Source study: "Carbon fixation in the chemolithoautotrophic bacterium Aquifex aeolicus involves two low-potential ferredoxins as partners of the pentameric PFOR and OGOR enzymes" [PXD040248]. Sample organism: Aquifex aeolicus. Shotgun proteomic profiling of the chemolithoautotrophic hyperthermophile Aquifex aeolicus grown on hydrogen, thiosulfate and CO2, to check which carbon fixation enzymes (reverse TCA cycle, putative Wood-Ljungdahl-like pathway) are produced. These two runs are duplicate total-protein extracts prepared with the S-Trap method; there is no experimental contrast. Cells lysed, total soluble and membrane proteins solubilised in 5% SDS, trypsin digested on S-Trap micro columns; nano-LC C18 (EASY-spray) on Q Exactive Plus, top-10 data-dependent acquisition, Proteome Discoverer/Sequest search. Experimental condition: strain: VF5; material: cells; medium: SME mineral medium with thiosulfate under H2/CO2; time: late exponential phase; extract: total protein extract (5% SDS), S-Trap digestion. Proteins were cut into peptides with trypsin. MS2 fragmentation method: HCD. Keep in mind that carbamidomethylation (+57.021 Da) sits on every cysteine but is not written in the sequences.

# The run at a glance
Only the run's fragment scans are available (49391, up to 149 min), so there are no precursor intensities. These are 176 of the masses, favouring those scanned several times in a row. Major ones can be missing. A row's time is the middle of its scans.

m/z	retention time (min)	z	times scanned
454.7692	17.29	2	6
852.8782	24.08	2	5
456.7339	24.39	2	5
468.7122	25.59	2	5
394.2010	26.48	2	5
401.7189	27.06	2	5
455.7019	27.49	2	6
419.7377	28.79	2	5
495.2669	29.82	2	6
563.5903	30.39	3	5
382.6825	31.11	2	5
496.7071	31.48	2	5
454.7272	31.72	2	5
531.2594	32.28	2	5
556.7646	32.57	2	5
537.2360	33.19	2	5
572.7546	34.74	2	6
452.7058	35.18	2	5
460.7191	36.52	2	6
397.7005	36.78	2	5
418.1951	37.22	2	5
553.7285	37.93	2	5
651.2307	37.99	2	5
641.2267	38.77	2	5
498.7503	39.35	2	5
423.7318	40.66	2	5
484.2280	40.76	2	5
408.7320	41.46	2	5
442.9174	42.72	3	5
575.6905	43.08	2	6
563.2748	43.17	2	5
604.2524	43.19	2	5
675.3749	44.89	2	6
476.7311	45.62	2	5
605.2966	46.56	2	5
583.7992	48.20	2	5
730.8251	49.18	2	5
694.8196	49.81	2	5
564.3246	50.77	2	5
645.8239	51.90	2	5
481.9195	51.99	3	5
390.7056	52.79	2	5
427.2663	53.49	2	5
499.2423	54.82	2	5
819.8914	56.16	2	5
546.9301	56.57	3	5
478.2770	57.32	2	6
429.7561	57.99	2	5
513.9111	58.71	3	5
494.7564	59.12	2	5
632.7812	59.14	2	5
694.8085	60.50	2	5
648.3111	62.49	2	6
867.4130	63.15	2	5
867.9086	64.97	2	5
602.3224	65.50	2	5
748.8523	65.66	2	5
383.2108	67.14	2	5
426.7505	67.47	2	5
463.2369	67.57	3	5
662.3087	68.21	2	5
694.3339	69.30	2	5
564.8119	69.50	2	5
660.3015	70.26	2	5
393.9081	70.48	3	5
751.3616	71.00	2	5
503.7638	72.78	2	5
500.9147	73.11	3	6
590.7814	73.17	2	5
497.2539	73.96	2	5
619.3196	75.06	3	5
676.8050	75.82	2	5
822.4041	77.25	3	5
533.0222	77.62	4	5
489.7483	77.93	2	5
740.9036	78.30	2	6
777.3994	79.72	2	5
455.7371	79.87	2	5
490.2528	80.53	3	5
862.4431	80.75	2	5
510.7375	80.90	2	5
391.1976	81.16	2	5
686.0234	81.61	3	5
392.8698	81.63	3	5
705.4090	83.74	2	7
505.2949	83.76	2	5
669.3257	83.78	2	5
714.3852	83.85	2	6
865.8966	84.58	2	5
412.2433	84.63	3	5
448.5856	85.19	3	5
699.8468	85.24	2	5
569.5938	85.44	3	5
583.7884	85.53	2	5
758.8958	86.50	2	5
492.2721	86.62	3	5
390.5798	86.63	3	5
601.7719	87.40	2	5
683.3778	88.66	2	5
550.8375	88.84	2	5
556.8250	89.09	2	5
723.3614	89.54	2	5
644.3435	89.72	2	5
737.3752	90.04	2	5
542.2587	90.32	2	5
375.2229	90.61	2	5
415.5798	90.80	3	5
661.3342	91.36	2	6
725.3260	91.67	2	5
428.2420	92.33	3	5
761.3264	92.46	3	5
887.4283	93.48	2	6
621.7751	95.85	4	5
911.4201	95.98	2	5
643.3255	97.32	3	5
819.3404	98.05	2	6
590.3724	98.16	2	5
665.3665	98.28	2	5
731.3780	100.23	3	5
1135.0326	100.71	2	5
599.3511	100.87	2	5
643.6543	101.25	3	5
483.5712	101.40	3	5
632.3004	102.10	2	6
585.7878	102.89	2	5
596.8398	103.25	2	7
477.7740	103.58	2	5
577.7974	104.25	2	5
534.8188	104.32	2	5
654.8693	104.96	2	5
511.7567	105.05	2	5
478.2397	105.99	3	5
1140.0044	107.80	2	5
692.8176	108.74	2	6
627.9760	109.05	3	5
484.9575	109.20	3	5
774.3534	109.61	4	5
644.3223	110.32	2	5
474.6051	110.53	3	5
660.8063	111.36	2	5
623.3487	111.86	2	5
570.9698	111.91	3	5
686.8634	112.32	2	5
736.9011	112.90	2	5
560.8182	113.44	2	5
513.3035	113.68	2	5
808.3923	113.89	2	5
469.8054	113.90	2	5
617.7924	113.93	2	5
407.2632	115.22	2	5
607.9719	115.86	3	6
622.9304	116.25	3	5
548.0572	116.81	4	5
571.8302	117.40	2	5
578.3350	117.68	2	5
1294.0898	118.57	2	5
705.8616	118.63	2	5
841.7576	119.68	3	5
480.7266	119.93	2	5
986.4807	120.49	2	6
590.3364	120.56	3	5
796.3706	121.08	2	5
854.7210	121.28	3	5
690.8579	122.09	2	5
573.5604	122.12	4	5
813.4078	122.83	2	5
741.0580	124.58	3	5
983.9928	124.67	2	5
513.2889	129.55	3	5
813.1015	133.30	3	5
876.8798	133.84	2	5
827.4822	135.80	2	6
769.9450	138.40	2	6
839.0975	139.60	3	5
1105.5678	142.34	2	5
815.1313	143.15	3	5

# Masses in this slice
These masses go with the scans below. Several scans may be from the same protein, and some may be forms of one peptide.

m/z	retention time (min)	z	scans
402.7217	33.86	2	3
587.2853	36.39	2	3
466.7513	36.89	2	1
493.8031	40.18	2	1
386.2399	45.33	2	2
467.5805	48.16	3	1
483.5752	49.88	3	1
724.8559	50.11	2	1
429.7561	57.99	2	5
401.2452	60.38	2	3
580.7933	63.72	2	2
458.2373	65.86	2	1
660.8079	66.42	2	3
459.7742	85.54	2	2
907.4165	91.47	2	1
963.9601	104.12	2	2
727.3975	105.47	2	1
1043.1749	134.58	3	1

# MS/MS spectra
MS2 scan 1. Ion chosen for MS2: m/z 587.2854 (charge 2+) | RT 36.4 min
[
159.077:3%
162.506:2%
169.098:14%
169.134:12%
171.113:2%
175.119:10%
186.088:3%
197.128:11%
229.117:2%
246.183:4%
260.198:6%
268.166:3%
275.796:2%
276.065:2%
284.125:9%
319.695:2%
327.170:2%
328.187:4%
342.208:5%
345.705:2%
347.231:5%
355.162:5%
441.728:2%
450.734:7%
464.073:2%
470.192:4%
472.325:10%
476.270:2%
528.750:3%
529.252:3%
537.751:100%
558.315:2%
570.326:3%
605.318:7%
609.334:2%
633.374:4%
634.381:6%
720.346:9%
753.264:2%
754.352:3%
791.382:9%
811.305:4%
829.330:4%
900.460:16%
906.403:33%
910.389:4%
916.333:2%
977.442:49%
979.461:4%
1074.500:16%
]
Peptide matches: {"VPADADEETVK": 0.99}
From: Leucine--tRNA ligase subunit beta (leuS', O67646)
Peak identities: 537.751: y10(2+), 977.442: y9, 906.403: y8, 1074.500: y10, 169.098: PA internal, 169.134: a2, 197.128: b2, 791.382: y7, 720.346: y6, 284.125: PAD internal, 605.318: y5, 347.231: y3, 355.162: PADA internal, 470.192: PADAD internal, 246.183: y2, 910.389: b9-H2O, 529.252: y10-H2O(2+) iso1, 528.750: y10-H2O(2+), 268.166: b3, 476.270: y4

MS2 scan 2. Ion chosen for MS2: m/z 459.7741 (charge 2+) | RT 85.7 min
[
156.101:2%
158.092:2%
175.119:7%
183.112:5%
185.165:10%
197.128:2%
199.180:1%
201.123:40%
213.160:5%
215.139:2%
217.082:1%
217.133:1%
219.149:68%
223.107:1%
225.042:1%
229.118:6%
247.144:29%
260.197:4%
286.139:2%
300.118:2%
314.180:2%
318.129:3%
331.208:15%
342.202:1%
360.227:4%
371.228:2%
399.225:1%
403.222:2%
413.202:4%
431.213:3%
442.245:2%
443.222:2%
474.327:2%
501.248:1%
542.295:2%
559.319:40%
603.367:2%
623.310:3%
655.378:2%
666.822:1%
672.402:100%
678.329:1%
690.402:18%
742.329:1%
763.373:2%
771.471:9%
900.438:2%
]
Peptide matches: {"FVIVEGVR": 0.99}
From: Large ribosomal subunit protein uL24 (rplX, O67569)
Peak identities: 672.402: y6, 219.149: a2, 201.123: VE-CO internal, 559.319: y5, 247.144: b2, 331.208: y3, 185.165: VI-CO internal, 771.471: y7, 175.119: y1, 229.118: VE internal, 213.160: VI internal, 360.227: b3, 443.222: y4-NH3, 314.180: y3-NH3, 158.092: y1-NH3, 442.245: y4-H2O, 655.378: y6-NH3, 542.295: y5-NH3, 286.139: VEG internal, 342.202: IVE internal, 399.225: IVEG internal

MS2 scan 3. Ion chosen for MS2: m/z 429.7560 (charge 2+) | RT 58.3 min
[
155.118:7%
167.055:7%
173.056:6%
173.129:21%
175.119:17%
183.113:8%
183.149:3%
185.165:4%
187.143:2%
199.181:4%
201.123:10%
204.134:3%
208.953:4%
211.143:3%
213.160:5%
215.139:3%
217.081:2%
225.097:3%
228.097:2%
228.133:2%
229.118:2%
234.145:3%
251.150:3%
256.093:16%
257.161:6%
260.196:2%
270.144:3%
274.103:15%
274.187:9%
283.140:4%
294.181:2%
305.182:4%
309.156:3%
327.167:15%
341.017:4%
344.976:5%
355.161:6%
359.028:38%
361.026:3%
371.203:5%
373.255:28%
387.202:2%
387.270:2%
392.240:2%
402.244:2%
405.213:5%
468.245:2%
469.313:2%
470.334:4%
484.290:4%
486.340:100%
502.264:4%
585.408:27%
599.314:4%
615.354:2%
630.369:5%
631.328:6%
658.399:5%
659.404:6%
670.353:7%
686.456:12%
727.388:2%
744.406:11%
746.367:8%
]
Peptide matches: {"GDTVLVVR": 0.99}
From: Large ribosomal subunit protein uL24 (rplX, O67569)
Peak identities: 486.340: y4, 373.255: y3, 585.408: y5, 173.129: TV-CO internal, 175.119: y1, 256.093: b3-H2O, 274.103: b3, 686.456: y6, 201.123: TV internal, 274.187: y2, 183.113: TV-H2O internal, 257.161: y2-NH3, 355.161: b4-H2O, 173.056: b2, 213.160: VL internal, 185.165: VL-CO internal, 217.081: DT internal, 392.240: y7-H2O(2+), 468.245: b5-H2O, 469.313: y4-NH3

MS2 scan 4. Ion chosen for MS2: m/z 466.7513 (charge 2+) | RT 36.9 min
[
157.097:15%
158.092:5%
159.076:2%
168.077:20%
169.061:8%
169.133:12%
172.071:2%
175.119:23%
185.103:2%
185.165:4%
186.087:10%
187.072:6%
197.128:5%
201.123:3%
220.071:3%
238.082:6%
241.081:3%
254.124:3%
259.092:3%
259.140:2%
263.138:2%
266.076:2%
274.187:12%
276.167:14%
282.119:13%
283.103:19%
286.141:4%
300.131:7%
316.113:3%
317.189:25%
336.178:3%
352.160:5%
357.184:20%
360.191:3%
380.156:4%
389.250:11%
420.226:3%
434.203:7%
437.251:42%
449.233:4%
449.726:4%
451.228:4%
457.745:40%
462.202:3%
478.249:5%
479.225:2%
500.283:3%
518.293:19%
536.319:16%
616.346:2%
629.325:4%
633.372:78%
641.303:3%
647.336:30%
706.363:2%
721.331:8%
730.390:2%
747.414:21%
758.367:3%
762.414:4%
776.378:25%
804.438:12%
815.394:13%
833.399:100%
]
Peptide matches: {"QGNPVYVR": 0.99}
From: Large ribosomal subunit protein uL24 (rplX, O67569)
Peak identities: 633.372: y5, 437.251: y3, 457.745: precursor-H2O(2+), 317.189: y5(2+), 175.119: y1, 747.414: y6, 168.077: b2-H2O, 283.103: b3-NH3, 536.319: y4, 282.119: b3-H2O, 804.438: y7, 169.133: PV-CO internal, 274.187: y2, 186.087: b2, 169.061: b2-NH3, 300.131: b3, 197.128: PV internal, 158.092: a2, 380.156: b4-NH3, 420.226: y3-NH3, 360.191: PVY internal, 641.303: b6-H2O, 263.138: VY internal, 616.346: y5-NH3, 479.225: b5-NH3, 172.071: GN internal, 730.390: y6-NH3
Apparently also in the isolation window: VGEEEITR, 2+, precursor 466.74. Ions: 157.097: b2, 276.167: y2, 286.141: b3, 389.250: y3, 518.293: y4, 647.336: y5, 776.378: y6, 833.399: y7

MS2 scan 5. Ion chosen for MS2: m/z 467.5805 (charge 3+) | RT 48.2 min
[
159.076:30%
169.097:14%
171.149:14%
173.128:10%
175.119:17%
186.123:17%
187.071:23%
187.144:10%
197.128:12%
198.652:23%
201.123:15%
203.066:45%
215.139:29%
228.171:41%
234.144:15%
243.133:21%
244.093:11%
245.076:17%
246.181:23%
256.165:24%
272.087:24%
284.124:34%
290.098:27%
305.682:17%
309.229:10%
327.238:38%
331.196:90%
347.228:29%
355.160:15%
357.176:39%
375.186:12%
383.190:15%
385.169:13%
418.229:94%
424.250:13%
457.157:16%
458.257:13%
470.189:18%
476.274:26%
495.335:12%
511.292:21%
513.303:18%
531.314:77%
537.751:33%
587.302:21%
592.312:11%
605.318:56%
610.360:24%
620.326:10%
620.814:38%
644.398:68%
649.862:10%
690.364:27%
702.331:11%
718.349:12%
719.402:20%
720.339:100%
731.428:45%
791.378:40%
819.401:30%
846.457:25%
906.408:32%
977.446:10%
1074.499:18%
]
Against scan 1, this peptide measures about 227.16 Da heavier. Recurring here: scan 1's y4, y5, y6, y7, y8, y9, y10 and y10(2+). Shifted by that mass: that scan's b3 to 495.335 (b5 here).
Peptide matches: {"VKVPADADEETVK": 0.99}
From: Leucine--tRNA ligase subunit beta (leuS', O67646)
Peak identities: 720.339: y6, 605.318: y5, 228.171: b2, 791.378: y7, 327.238: b3, 284.124: PAD internal, 537.751: y10(2+), 906.408: y8, 347.228: y3, 476.274: y4, 610.360: b6, 246.181: y2, 587.302: y5-H2O, 470.189: PADAD internal, 1074.499: y10, 305.682: b6(2+), 355.160: PADA internal, 383.190: VPAD internal, 458.257: y4-H2O, 495.335: b5, 702.331: y6-H2O, 977.446: y9, 309.229: b3-H2O

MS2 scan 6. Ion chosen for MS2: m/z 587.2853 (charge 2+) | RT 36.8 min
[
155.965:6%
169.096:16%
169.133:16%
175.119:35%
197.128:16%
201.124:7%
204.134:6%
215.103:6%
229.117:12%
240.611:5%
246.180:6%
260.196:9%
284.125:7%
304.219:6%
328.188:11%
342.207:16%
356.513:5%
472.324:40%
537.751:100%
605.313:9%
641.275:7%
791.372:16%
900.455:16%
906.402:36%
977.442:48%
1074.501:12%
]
The same precursor as scan 1 and at about the same time. The peaks in common include scan 1's b2, y2, y5, y7, y8, y9, y10 and y10(2+).
Peptide matches: {"VPADADEETVK": 0.99}
From: Leucine--tRNA ligase subunit beta (leuS', O67646)
Peak identities: 537.751: y10(2+), 977.442: y9, 906.402: y8, 197.128: b2, 791.372: y7, 169.133: a2, 169.096: PA internal, 1074.501: y10, 605.313: y5, 201.124: TV internal, 284.125: PAD internal, 246.180: y2

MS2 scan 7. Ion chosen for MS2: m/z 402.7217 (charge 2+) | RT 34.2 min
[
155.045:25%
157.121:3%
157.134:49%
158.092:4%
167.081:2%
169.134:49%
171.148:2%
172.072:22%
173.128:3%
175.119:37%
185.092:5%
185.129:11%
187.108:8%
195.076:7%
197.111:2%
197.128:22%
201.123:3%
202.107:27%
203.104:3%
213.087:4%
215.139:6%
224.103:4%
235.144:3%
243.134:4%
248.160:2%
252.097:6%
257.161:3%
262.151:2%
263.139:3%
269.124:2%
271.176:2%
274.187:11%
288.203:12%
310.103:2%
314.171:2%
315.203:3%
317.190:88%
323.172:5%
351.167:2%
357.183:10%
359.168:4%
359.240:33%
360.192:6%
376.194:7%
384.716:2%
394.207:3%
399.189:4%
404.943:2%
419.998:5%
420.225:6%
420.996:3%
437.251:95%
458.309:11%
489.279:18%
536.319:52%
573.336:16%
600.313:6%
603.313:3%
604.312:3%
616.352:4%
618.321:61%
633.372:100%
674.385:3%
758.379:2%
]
Compared with scan 4, the neutral mass is about 128.06 Da lighter. Shared peaks include that scan's y1, y2, y3, y4, y5 and y5(2+). Moved by the same mass: that scan's b3 to 172.072 (b2 here).
Peptide matches: {"GNPVYVR": 0.99}
From: Large ribosomal subunit protein uL24 (rplX, O67569)
Peak identities: 633.372: y5, 437.251: y3, 317.190: y5(2+), 536.319: y4, 169.134: PV-CO internal, 175.119: y1, 155.045: b2-NH3, 172.072: b2, 197.128: PV internal, 274.187: y2, 252.097: b3-NH3, 360.192: PVY internal, 420.225: y3-NH3, 158.092: y1-NH3, 235.144: VY-CO internal, 263.139: VY internal, 394.207: precursor-NH3(2+), 257.161: y2-NH3, 269.124: b3, 351.167: b4-NH3

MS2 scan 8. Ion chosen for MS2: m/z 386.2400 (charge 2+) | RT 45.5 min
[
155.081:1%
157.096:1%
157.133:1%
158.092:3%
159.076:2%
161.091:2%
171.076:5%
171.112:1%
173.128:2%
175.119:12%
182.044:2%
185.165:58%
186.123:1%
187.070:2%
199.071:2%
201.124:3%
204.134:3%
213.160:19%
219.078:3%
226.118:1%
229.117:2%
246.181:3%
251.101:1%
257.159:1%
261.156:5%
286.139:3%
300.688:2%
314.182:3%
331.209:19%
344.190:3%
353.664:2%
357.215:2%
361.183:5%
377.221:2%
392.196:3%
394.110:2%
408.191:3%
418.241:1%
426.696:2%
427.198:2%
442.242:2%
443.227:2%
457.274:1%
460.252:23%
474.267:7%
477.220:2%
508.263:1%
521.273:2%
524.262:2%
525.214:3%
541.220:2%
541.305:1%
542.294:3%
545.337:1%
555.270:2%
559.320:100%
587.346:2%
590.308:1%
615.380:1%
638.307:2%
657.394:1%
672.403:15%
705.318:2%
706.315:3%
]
Compared with scan 2, this peptide measures about 147.07 Da lighter. The peaks in common include scan 2's y1, y3, y5 and y6. Shifted by that mass: scan 2's b3 to 213.160 (b2 here).
Peptide matches: {"VIVEGVR": 0.99}
From: Large ribosomal subunit protein uL24 (rplX, O67569)
Peak identities: 559.320: y5, 185.165: a2, 460.252: y4, 331.209: y3, 213.160: b2, 672.403: y6, 175.119: y1, 314.182: y3-NH3, 542.294: y5-NH3, 201.124: VE-CO internal, 158.092: y1-NH3, 286.139: VEG internal, 229.117: VE internal, 443.227: y4-NH3, 159.076: EG-CO internal, 442.242: y4-H2O, 187.070: EG internal, 257.159: y2-NH3, 157.096: GV internal, 541.305: y5-H2O

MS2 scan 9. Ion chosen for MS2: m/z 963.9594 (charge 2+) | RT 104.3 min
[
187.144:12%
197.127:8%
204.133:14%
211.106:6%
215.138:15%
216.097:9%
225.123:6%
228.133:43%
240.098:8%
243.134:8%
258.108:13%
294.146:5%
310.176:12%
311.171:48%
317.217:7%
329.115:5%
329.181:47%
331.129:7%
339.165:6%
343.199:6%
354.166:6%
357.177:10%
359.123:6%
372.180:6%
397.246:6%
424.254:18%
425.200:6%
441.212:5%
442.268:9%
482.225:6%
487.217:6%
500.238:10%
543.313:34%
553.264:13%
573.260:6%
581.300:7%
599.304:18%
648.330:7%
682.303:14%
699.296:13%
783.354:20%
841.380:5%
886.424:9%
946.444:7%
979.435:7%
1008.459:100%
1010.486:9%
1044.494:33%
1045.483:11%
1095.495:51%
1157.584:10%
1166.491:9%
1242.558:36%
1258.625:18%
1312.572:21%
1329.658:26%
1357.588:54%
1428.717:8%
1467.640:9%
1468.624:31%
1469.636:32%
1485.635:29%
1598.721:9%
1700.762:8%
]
Peptide matches: {"LNTLQDFSPQTEQDYK": 0.99}
From: Leucine--tRNA ligase subunit beta (leuS', O67646)
Peak identities: 1008.459: y8, 1357.588: y11, 1095.495: y9, 311.171: b3-H2O, 329.181: b3, 228.133: b2, 1242.558: y10, 1469.636: y12-NH3 iso1, 1468.624: y12-NH3, 1485.635: y12, 783.354: y6, 424.254: b4-H2O, 215.138: TL internal, 682.303: y5, 699.296: PQTEQD internal, 258.108: EQ internal, 553.264: y4, 310.176: y2, 187.144: TL-CO internal, 357.177: LQD internal, 1598.721: y13, 1467.640: y12-H2O, 442.268: b4, 216.097: NT internal, 197.127: TL-H2O internal, 240.098: EQ-H2O internal, 343.199: TLQ internal, 211.106: b2-NH3, 487.217: QTEQ internal, 425.200: y3, 841.380: y14-H2O(2+)

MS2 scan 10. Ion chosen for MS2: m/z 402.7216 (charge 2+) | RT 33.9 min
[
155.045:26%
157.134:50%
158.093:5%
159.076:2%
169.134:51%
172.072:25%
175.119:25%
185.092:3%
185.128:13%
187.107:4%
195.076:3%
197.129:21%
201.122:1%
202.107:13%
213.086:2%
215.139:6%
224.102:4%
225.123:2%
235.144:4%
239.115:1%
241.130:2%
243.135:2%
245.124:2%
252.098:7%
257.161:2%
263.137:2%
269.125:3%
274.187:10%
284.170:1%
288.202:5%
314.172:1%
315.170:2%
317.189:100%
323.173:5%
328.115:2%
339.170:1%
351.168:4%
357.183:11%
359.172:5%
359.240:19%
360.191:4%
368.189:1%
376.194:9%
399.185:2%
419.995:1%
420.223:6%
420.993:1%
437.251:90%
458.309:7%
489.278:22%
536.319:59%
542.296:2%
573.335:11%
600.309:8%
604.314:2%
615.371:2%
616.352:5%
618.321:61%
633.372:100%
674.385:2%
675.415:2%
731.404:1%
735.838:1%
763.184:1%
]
Same precursor as scan 7 and at about the same time. Recurring here: that scan's b2, b3, y1, y2, y3, y4, y5 and y5(2+).
Peptide matches: {"GNPVYVR": 0.98}
From: Large ribosomal subunit protein uL24 (rplX, O67569)
Peak identities: 317.189: y5(2+), 633.372: y5, 437.251: y3, 536.319: y4, 169.134: PV-CO internal, 155.045: b2-NH3, 175.119: y1, 172.072: b2, 197.129: PV internal, 274.187: y2, 252.098: b3-NH3, 420.223: y3-NH3, 158.093: y1-NH3, 360.191: PVY internal, 235.144: VY-CO internal, 351.168: b4-NH3, 269.125: b3, 257.161: y2-NH3, 241.130: a3, 263.137: VY internal, 368.189: b4

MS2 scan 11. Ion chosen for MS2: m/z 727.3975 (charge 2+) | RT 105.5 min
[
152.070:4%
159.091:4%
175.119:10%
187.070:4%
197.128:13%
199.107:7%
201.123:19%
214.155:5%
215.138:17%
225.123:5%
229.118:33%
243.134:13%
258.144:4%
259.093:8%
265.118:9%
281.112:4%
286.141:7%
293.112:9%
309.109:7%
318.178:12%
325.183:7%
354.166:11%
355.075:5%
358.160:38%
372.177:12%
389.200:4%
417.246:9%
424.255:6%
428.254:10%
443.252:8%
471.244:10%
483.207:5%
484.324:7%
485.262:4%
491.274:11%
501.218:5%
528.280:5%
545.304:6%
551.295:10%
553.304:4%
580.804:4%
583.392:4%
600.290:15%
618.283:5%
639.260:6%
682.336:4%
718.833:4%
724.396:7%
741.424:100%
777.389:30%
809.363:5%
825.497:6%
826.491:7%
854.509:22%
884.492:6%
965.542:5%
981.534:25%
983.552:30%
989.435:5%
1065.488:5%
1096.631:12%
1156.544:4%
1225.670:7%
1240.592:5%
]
Peptide matches: {"VEEIEIPVQVNGK": 0.99}
From: Leucine--tRNA ligase subunit beta (leuS', O67646)
Peak identities: 741.424: y7, 358.160: b3, 229.118: b2, 983.552: y9, 854.509: y8, 201.123: a2, 215.138: EI-CO internal, 600.290: b5, 197.128: PV internal, 243.134: EI internal, 372.177: EEI internal, 1096.631: y10, 318.178: y3, 354.166: EEI-H2O internal, 471.244: b4, 417.246: y4, 443.252: a4, 259.093: EE internal, 724.396: y7-NH3, 1225.670: y11, 424.255: PVQV internal, 545.304: y5, 965.542: y9-H2O, 528.280: y5-NH3, 225.123: EI-H2O internal, 501.218: EEIE internal, 485.262: EIEI internal

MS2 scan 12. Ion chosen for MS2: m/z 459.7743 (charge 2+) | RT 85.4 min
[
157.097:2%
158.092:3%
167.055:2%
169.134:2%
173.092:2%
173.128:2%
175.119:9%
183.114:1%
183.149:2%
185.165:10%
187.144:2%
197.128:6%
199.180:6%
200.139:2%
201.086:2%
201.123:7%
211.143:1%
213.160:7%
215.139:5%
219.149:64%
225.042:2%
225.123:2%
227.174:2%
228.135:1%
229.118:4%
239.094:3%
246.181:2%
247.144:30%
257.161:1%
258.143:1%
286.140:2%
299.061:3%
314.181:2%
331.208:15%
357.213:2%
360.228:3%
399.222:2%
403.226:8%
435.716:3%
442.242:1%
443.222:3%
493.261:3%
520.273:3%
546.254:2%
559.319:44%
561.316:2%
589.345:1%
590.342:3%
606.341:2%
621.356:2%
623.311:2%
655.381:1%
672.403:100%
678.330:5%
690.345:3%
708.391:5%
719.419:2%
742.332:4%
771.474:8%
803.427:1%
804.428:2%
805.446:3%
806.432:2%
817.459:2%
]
Same precursor as scan 2 and at about the same time. Recurring here: scan 2's b2, b3, y1, y3, y5, y6 and y7.
Peptide matches: {"FVIVEGVR": 0.99}
From: Large ribosomal subunit protein uL24 (rplX, O67569)
Peak identities: 672.403: y6, 219.149: a2, 559.319: y5, 247.144: b2, 331.208: y3, 185.165: VI-CO internal, 175.119: y1, 771.474: y7, 201.123: VE-CO internal, 213.160: VI internal, 229.118: VE internal, 443.222: y4-NH3, 360.228: b3, 158.092: y1-NH3, 157.097: GV internal, 286.140: VEG internal, 314.181: y3-NH3, 399.222: IVEG internal, 655.381: y6-NH3, 257.161: y2-NH3, 442.242: y4-H2O

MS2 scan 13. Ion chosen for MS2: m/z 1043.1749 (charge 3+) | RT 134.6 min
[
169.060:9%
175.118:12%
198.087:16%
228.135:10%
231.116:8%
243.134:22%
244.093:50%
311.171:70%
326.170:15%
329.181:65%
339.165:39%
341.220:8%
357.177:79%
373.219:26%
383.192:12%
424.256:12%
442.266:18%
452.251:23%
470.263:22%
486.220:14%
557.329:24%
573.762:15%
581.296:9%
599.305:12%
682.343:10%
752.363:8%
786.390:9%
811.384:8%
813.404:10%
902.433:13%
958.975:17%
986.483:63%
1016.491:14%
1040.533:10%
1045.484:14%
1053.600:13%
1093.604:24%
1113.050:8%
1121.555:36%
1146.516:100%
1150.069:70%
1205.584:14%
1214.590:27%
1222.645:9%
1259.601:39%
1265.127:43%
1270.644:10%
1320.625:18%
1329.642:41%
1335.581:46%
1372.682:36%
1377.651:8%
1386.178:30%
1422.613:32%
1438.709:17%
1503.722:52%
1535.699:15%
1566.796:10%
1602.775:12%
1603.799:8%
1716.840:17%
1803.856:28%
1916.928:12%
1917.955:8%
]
Peptide matches: {"EGGIIETEGPIDISNVMLICPNCNKPTR": 0.99}
From: Large ribosomal subunit protein uL24 (rplX, O67569)
Peak identities: 1146.516: y9, 357.177: b4, 1150.069: y20(2+), 329.181: a4, 986.483: y8, 1503.722: y12, 244.093: b3, 1265.127: y22(2+), 1329.642: y23(2+), 1259.601: y10, 339.165: b4-H2O, 1121.555: y19(2+), 1372.682: y11, 1386.178: y24(2+), 1803.856: y15, 1214.590: y21(2+), 373.219: y3, 452.251: b5-H2O, 243.134: IE internal, 470.263: b5, 442.266: a5, 1320.625: y23-H2O(2+), 958.975: y16(2+), 1716.840: y14, 573.762: y9(2+), 326.170: PID internal, 1205.584: y21-H2O(2+), 1016.491: y17(2+), 902.433: y15(2+), 599.305: b6, 175.118: y1, 383.192: GPID internal, 1602.775: y13, 1916.928: y16, 682.343: b7-H2O, 228.135: GGI internal, 581.296: b6-H2O, 169.060: b2-H2O, 341.220: GGII internal, 1377.651: y24-NH3(2+), 752.363: y12(2+), 1113.050: y19-NH3(2+), 811.384: b8-H2O, 231.116: VM internal

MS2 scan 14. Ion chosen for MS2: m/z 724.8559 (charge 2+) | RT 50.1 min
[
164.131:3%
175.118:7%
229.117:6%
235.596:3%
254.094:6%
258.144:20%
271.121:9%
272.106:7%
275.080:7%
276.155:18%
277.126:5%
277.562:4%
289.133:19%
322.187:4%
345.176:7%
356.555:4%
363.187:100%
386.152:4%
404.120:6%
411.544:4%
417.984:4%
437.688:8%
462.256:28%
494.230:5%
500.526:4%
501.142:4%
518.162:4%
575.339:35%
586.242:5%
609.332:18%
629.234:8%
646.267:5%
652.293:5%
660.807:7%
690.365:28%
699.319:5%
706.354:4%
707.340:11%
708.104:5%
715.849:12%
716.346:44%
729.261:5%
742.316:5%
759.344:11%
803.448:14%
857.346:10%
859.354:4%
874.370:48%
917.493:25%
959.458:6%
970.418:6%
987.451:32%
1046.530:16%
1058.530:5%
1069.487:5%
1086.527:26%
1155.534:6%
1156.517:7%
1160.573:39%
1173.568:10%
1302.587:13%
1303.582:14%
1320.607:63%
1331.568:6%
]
Peptide matches: {"KCNENIDLVSEK": 0.99}
From: Large ribosomal subunit protein uL24 (rplX, O67569)
Peak identities: 363.187: y3, 1320.607: y11, 874.370: b7, 716.346: precursor-NH3(2+), 1160.573: y10, 575.339: y5, 987.451: b8, 690.365: y6, 462.256: y4, 1086.527: b9, 917.493: y8, 258.144: y2-H2O, 289.133: b2, 276.155: y2, 1046.530: y9, 803.448: y7, 1303.582: y11-NH3, 1302.587: b11, 715.849: precursor-H2O(2+), 759.344: b6, 857.346: b7-NH3, 271.121: b2-H2O, 629.234: b5-NH3, 437.688: b7(2+), 1156.517: b10-NH3, 345.176: y3-H2O, 272.106: b2-NH3, 275.080: CN internal, 660.807: y11(2+), 970.418: b8-NH3, 229.117: ID internal, 959.458: a8, 404.120: CNE internal, 1155.534: b10-H2O, 646.267: b5, 742.316: b6-NH3, 1058.530: a9, 1069.487: b9-NH3, 494.230: b8(2+), 652.293: y11-NH3(2+), 518.162: CNEN internal, 386.152: b3-NH3

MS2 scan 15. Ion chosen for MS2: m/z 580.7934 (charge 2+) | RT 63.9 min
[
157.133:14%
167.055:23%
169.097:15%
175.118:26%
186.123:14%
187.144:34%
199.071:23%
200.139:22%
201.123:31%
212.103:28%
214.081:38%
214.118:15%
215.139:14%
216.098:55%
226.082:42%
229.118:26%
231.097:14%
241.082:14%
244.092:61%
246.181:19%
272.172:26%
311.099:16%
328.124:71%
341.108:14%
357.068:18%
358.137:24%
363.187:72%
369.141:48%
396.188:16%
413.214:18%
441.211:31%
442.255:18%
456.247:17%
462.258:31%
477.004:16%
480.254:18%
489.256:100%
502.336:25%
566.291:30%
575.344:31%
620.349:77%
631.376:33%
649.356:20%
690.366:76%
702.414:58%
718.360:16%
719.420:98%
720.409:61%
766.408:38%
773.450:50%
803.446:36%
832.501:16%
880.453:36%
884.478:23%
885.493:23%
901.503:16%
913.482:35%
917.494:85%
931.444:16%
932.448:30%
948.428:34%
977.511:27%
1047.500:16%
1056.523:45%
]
Compared with scan 14, the neutral mass is about 288.12 Da lighter. Recurring here: scan 14's y3, y4, y5, y6, y7 and y8. Moved by the same mass: that scan's b5 to 358.137 (b3 here).
Peptide matches: {"NENIDLVSEK": 0.99}
From: Large ribosomal subunit protein uL24 (rplX, O67569)
Peak identities: 917.494: y8, 690.366: y6, 363.187: y3, 244.092: b2, 216.098: a2, 226.082: b2-H2O, 803.446: y7, 575.344: y5, 462.258: y4, 358.137: b3, 456.247: NIDL internal, 341.108: b3-NH3

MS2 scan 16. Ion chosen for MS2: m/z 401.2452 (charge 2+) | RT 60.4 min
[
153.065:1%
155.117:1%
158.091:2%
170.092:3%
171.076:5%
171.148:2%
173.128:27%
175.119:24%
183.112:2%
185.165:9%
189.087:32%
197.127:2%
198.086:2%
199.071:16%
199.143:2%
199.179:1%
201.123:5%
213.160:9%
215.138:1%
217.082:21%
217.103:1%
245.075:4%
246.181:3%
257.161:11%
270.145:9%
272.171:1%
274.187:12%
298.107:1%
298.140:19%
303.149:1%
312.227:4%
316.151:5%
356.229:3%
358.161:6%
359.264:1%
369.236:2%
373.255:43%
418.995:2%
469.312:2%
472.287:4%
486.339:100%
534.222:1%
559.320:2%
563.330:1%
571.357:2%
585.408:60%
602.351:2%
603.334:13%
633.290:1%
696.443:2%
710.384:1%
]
Against scan 3, this peptide measures about 57.02 Da lighter. The peaks in common include scan 3's y1, y2, y3, y4 and y5. Shifted by that mass: scan 3's b3 to 217.082 (b2 here).
Peptide matches: {"DTVLVVR": 0.99}
From: Large ribosomal subunit protein uL24 (rplX, O67569)
Peak identities: 486.339: y4, 585.408: y5, 373.255: y3, 189.087: a2, 173.128: TV-CO internal, 175.119: y1, 217.082: b2, 298.140: b3-H2O, 199.071: b2-H2O, 274.187: y2, 257.161: y2-NH3, 213.160: VL internal, 185.165: VL-CO internal, 316.151: b3, 201.123: TV internal, 312.227: VLV internal, 356.229: y3-NH3, 158.091: y1-NH3, 469.312: y4-NH3, 199.143: VV internal, 183.112: TV-H2O internal, 171.148: VV-CO internal

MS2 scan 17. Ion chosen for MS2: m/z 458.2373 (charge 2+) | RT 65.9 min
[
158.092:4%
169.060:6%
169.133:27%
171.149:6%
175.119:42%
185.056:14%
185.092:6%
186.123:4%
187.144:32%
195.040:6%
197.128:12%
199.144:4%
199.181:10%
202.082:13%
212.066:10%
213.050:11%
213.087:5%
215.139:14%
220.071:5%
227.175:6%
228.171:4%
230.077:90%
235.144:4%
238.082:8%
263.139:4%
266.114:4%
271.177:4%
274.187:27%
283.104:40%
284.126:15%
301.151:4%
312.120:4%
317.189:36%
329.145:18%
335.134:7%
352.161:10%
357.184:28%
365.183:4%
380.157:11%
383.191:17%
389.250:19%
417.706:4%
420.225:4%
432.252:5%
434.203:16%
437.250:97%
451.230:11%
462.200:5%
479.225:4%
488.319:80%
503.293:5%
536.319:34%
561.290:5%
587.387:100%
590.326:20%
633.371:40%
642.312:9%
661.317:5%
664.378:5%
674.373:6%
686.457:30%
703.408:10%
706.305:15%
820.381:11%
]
Compared with scan 4, the neutral mass is about 17.03 Da lighter. The peaks in common include that scan's y1, y2, y3, y4, y5 and y5(2+). Shifted by that mass: scan 4's b2 to 169.060, b3 to 283.104.
Peptide matches: {"[-17.0265]-QGNPVYVR": 0.99}
From: Large ribosomal subunit protein uL24 (rplX, O67569)
Peak identities: 437.250: y3, 175.119: y1, 633.371: y5, 283.104: b3, 317.189: y5(2+), 536.319: y4, 274.187: y2, 451.230: a5, 380.157: b4, 352.161: a4, 169.060: b2, 462.200: b5-NH3, 158.092: y1-NH3, 479.225: b5, 420.225: y3-NH3
Apparently also in the isolation window: DNVVVTIR, 2+, precursor 458.27. Ions: 230.077: b2, 329.145: b3, 389.250: y3, 488.319: y4, 587.387: y5, 686.457: y6

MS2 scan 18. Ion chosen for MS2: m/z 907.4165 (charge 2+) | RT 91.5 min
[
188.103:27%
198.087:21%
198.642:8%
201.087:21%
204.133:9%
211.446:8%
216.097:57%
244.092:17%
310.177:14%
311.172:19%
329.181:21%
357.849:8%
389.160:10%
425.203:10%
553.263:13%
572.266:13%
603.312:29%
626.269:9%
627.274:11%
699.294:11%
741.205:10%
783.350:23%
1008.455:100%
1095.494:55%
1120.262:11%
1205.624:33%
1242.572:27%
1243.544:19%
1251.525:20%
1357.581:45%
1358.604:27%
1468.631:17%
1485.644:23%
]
Against scan 9, this peptide measures about 113.09 Da lighter. Shared peaks include scan 9's y3, y4, y6, y8, y9, y10, y11 and y12. Shifted by that mass: scan 9's b3 to 216.097 (b2 here), b4 to 329.181 (b3 here).
Peptide matches: {"NTLQDFSPQTEQDYK": 0.99}
From: Leucine--tRNA ligase subunit beta (leuS', O67646)
Peak identities: 1008.455: y8, 216.097: b2, 1095.494: y9, 1357.581: y11, 188.103: a2, 1242.572: y10, 783.350: y6, 1485.644: y12, 329.181: b3, 198.087: b2-H2O, 311.172: b3-H2O, 1243.544: b11-H2O, 1468.631: y12-NH3, 244.092: QD internal, 310.177: y2, 553.263: y4, 572.266: b5, 699.294: PQTEQD internal, 425.203: y3

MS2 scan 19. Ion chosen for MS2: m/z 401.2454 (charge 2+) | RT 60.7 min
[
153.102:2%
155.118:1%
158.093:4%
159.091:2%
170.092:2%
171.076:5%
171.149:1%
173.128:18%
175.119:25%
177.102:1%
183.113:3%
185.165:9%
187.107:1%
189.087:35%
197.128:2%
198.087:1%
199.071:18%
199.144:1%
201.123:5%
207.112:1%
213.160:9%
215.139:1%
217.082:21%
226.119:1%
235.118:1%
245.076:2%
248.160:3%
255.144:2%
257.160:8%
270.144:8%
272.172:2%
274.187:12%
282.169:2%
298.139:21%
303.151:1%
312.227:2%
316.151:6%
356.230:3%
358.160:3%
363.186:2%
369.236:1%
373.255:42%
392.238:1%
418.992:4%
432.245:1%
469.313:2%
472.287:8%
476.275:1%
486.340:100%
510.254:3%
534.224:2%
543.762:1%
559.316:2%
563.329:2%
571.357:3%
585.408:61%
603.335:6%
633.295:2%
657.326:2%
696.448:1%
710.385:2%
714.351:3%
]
The same precursor as scan 16 and at about the same time. The peaks in common include that scan's b2, b3, y1, y2, y3, y4 and y5.
Peptide matches: {"DTVLVVR": 0.99}
From: Large ribosomal subunit protein uL24 (rplX, O67569)
Peak identities: 486.340: y4, 585.408: y5, 373.255: y3, 189.087: a2, 175.119: y1, 217.082: b2, 298.139: b3-H2O, 173.128: TV-CO internal, 199.071: b2-H2O, 274.187: y2, 185.165: VL-CO internal, 213.160: VL internal, 257.160: y2-NH3, 316.151: b3, 201.123: TV internal, 158.093: y1-NH3, 356.230: y3-NH3, 183.113: TV-H2O internal, 312.227: VLV internal, 469.313: y4-NH3, 171.149: VV-CO internal, 199.144: VV internal, 392.238: precursor-H2O(2+)

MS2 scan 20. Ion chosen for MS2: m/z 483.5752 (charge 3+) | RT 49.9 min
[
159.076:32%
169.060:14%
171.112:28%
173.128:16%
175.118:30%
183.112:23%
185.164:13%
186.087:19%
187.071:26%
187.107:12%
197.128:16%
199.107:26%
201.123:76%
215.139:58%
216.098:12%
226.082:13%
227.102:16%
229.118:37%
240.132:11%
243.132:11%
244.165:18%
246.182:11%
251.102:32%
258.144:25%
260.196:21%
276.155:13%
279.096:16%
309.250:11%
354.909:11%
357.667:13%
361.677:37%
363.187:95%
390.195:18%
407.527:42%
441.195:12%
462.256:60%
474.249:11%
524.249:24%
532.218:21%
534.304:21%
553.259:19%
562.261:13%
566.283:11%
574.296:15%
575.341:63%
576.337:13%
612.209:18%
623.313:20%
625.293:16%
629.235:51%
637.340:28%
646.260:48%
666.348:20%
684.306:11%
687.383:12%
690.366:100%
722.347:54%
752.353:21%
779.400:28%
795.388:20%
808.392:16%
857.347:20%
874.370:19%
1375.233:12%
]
The same neutral mass as scan 14, in a different charge state and at about the same time. Recurring here: that scan's b5, b7, y2, y3, y4, y5 and y6.
Peptide matches: {"KCNENIDLVSEK": 0.99}
From: Large ribosomal subunit protein uL24 (rplX, O67569)
Peak identities: 690.366: y6, 363.187: y3, 575.341: y5, 462.256: y4, 629.235: b5-NH3, 646.260: b5, 258.144: y2-H2O, 532.218: b4, 857.347: b7-NH3, 874.370: b7, 276.155: y2

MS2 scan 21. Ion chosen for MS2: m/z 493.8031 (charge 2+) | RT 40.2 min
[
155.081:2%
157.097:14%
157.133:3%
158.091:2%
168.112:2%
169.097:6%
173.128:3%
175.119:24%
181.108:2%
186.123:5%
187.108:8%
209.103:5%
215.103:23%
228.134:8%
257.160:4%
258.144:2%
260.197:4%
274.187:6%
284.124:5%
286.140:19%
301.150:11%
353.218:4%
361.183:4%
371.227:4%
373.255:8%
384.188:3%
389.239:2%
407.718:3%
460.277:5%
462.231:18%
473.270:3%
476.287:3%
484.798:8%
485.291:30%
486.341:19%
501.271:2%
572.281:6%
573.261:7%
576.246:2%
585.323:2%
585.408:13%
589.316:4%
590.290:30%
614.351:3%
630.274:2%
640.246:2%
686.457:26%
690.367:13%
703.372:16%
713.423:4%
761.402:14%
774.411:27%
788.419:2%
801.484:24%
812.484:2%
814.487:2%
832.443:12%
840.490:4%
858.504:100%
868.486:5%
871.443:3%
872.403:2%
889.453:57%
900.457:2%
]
Relative to scan 3, this peptide measures about 128.09 Da heavier. The peaks in common include that scan's y1, y2, y3, y4, y5 and y6. Shifted by that mass: that scan's b2 to 301.150 (b3 here).
Peptide matches: {"KGDTVLVVR": 0.99}
From: Large ribosomal subunit protein uL24 (rplX, O67569)
Peak identities: 858.504: y8, 485.291: precursor-NH3(2+), 686.457: y6, 175.119: y1, 801.484: y7, 486.341: y4, 585.408: y5, 301.150: b3, 484.798: precursor-H2O(2+), 373.255: y3, 169.097: b2-NH3, 274.187: y2, 284.124: b3-NH3, 186.123: b2, 713.423: b7, 840.490: y8-H2O, 257.160: y2-NH3, 614.351: b6, 384.188: b4-H2O, 473.270: a5, 812.484: b8, 501.271: b5, 168.112: b2-H2O, 158.091: y1-NH3
Apparently also in the isolation window: VGAATEAELK, 2+, precursor 494.77. Ions: 157.097: b2, 228.134: b3, 260.197: y2, 389.239: y3, 460.277: y4, 589.316: y5, 690.367: y6, 761.402: y7, 832.443: y8

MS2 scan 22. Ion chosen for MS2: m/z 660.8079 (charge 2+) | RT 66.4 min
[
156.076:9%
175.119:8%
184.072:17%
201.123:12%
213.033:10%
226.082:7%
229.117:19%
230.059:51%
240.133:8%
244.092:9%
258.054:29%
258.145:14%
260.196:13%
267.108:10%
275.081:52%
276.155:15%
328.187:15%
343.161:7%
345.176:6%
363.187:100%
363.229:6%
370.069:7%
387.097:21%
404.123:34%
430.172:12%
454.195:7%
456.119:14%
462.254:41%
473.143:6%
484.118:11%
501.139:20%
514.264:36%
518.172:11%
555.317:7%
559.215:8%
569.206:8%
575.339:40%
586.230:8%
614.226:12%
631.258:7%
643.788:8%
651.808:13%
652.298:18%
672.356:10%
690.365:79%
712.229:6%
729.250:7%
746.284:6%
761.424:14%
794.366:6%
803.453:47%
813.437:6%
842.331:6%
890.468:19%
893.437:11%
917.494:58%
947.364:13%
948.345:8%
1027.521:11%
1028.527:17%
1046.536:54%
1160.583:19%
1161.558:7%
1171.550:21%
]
Compared with scan 14, this peptide measures about 128.10 Da lighter. The peaks in common include scan 14's y3, y4, y5, y6, y7, y8, y9 and y10. Moved by the same mass: scan 14's b5 to 518.172 (b4 here), b7 to 746.284 (b6 here).
Peptide matches: {"CNENIDLVSEK": 0.99}
From: Large ribosomal subunit protein uL24 (rplX, O67569)
Peak identities: 363.187: y3, 690.365: y6, 917.494: y8, 1046.536: y9, 275.081: b2, 803.453: y7, 462.254: y4, 575.339: y5, 404.123: b3, 258.054: b2-NH3, 387.097: b3-NH3, 501.139: b4-NH3, 229.117: ID internal, 1160.583: y10, 652.298: precursor-NH3(2+), 1028.527: y9-H2O, 276.155: y2, 328.187: DLV internal, 258.145: y2-H2O, 651.808: precursor-H2O(2+), 614.226: b5-NH3, 201.123: ID-CO internal, 518.172: b4, 672.356: y6-H2O, 244.092: NE internal, 729.250: b6-NH3, 343.161: NID internal, 226.082: NE-H2O internal, 746.284: b6, 842.331: b7-NH3, 345.176: y3-H2O

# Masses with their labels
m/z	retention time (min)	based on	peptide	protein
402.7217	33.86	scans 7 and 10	GNPVYVR	rplX
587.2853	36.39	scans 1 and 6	VPADADEETVK	leuS'
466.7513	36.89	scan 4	QGNPVYVR	rplX
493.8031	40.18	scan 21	KGDTVLVVR	rplX
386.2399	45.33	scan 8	VIVEGVR	rplX
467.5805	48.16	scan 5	VKVPADADEETVK	leuS'
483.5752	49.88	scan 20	KCNENIDLVSEK	rplX
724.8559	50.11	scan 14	KCNENIDLVSEK	rplX
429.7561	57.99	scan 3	GDTVLVVR	rplX
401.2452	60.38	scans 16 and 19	DTVLVVR	rplX
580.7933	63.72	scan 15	NENIDLVSEK	rplX
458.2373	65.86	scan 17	[-17.0265]-QGNPVYVR	rplX
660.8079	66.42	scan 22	CNENIDLVSEK	rplX
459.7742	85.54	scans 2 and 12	FVIVEGVR	rplX
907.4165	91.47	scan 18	NTLQDFSPQTEQDYK	leuS'
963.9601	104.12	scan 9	LNTLQDFSPQTEQDYK	leuS'
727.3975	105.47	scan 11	VEEIEIPVQVNGK	leuS'
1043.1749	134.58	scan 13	EGGIIETEGPIDISNVMLICPNCNKPTR	rplX

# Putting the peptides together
- Scans 1, 5, 6, 9, 11 and 18: 5 peptides of Leucine--tRNA ligase subunit beta (leuS', O67646). These scans cover residues 162-177, 226-238 and 243-255 of its 289 residues.
- Scans 2, 3, 4, 7, 8, 10, 12, 13, 14, 15, 16, 17, 19, 20, 21 and 22: 11 peptides of Large ribosomal subunit protein uL24 (rplX, O67569). These scans cover residues 8-16, 39-46, 48-55, 69-96 and 116-127 of its 132 residues.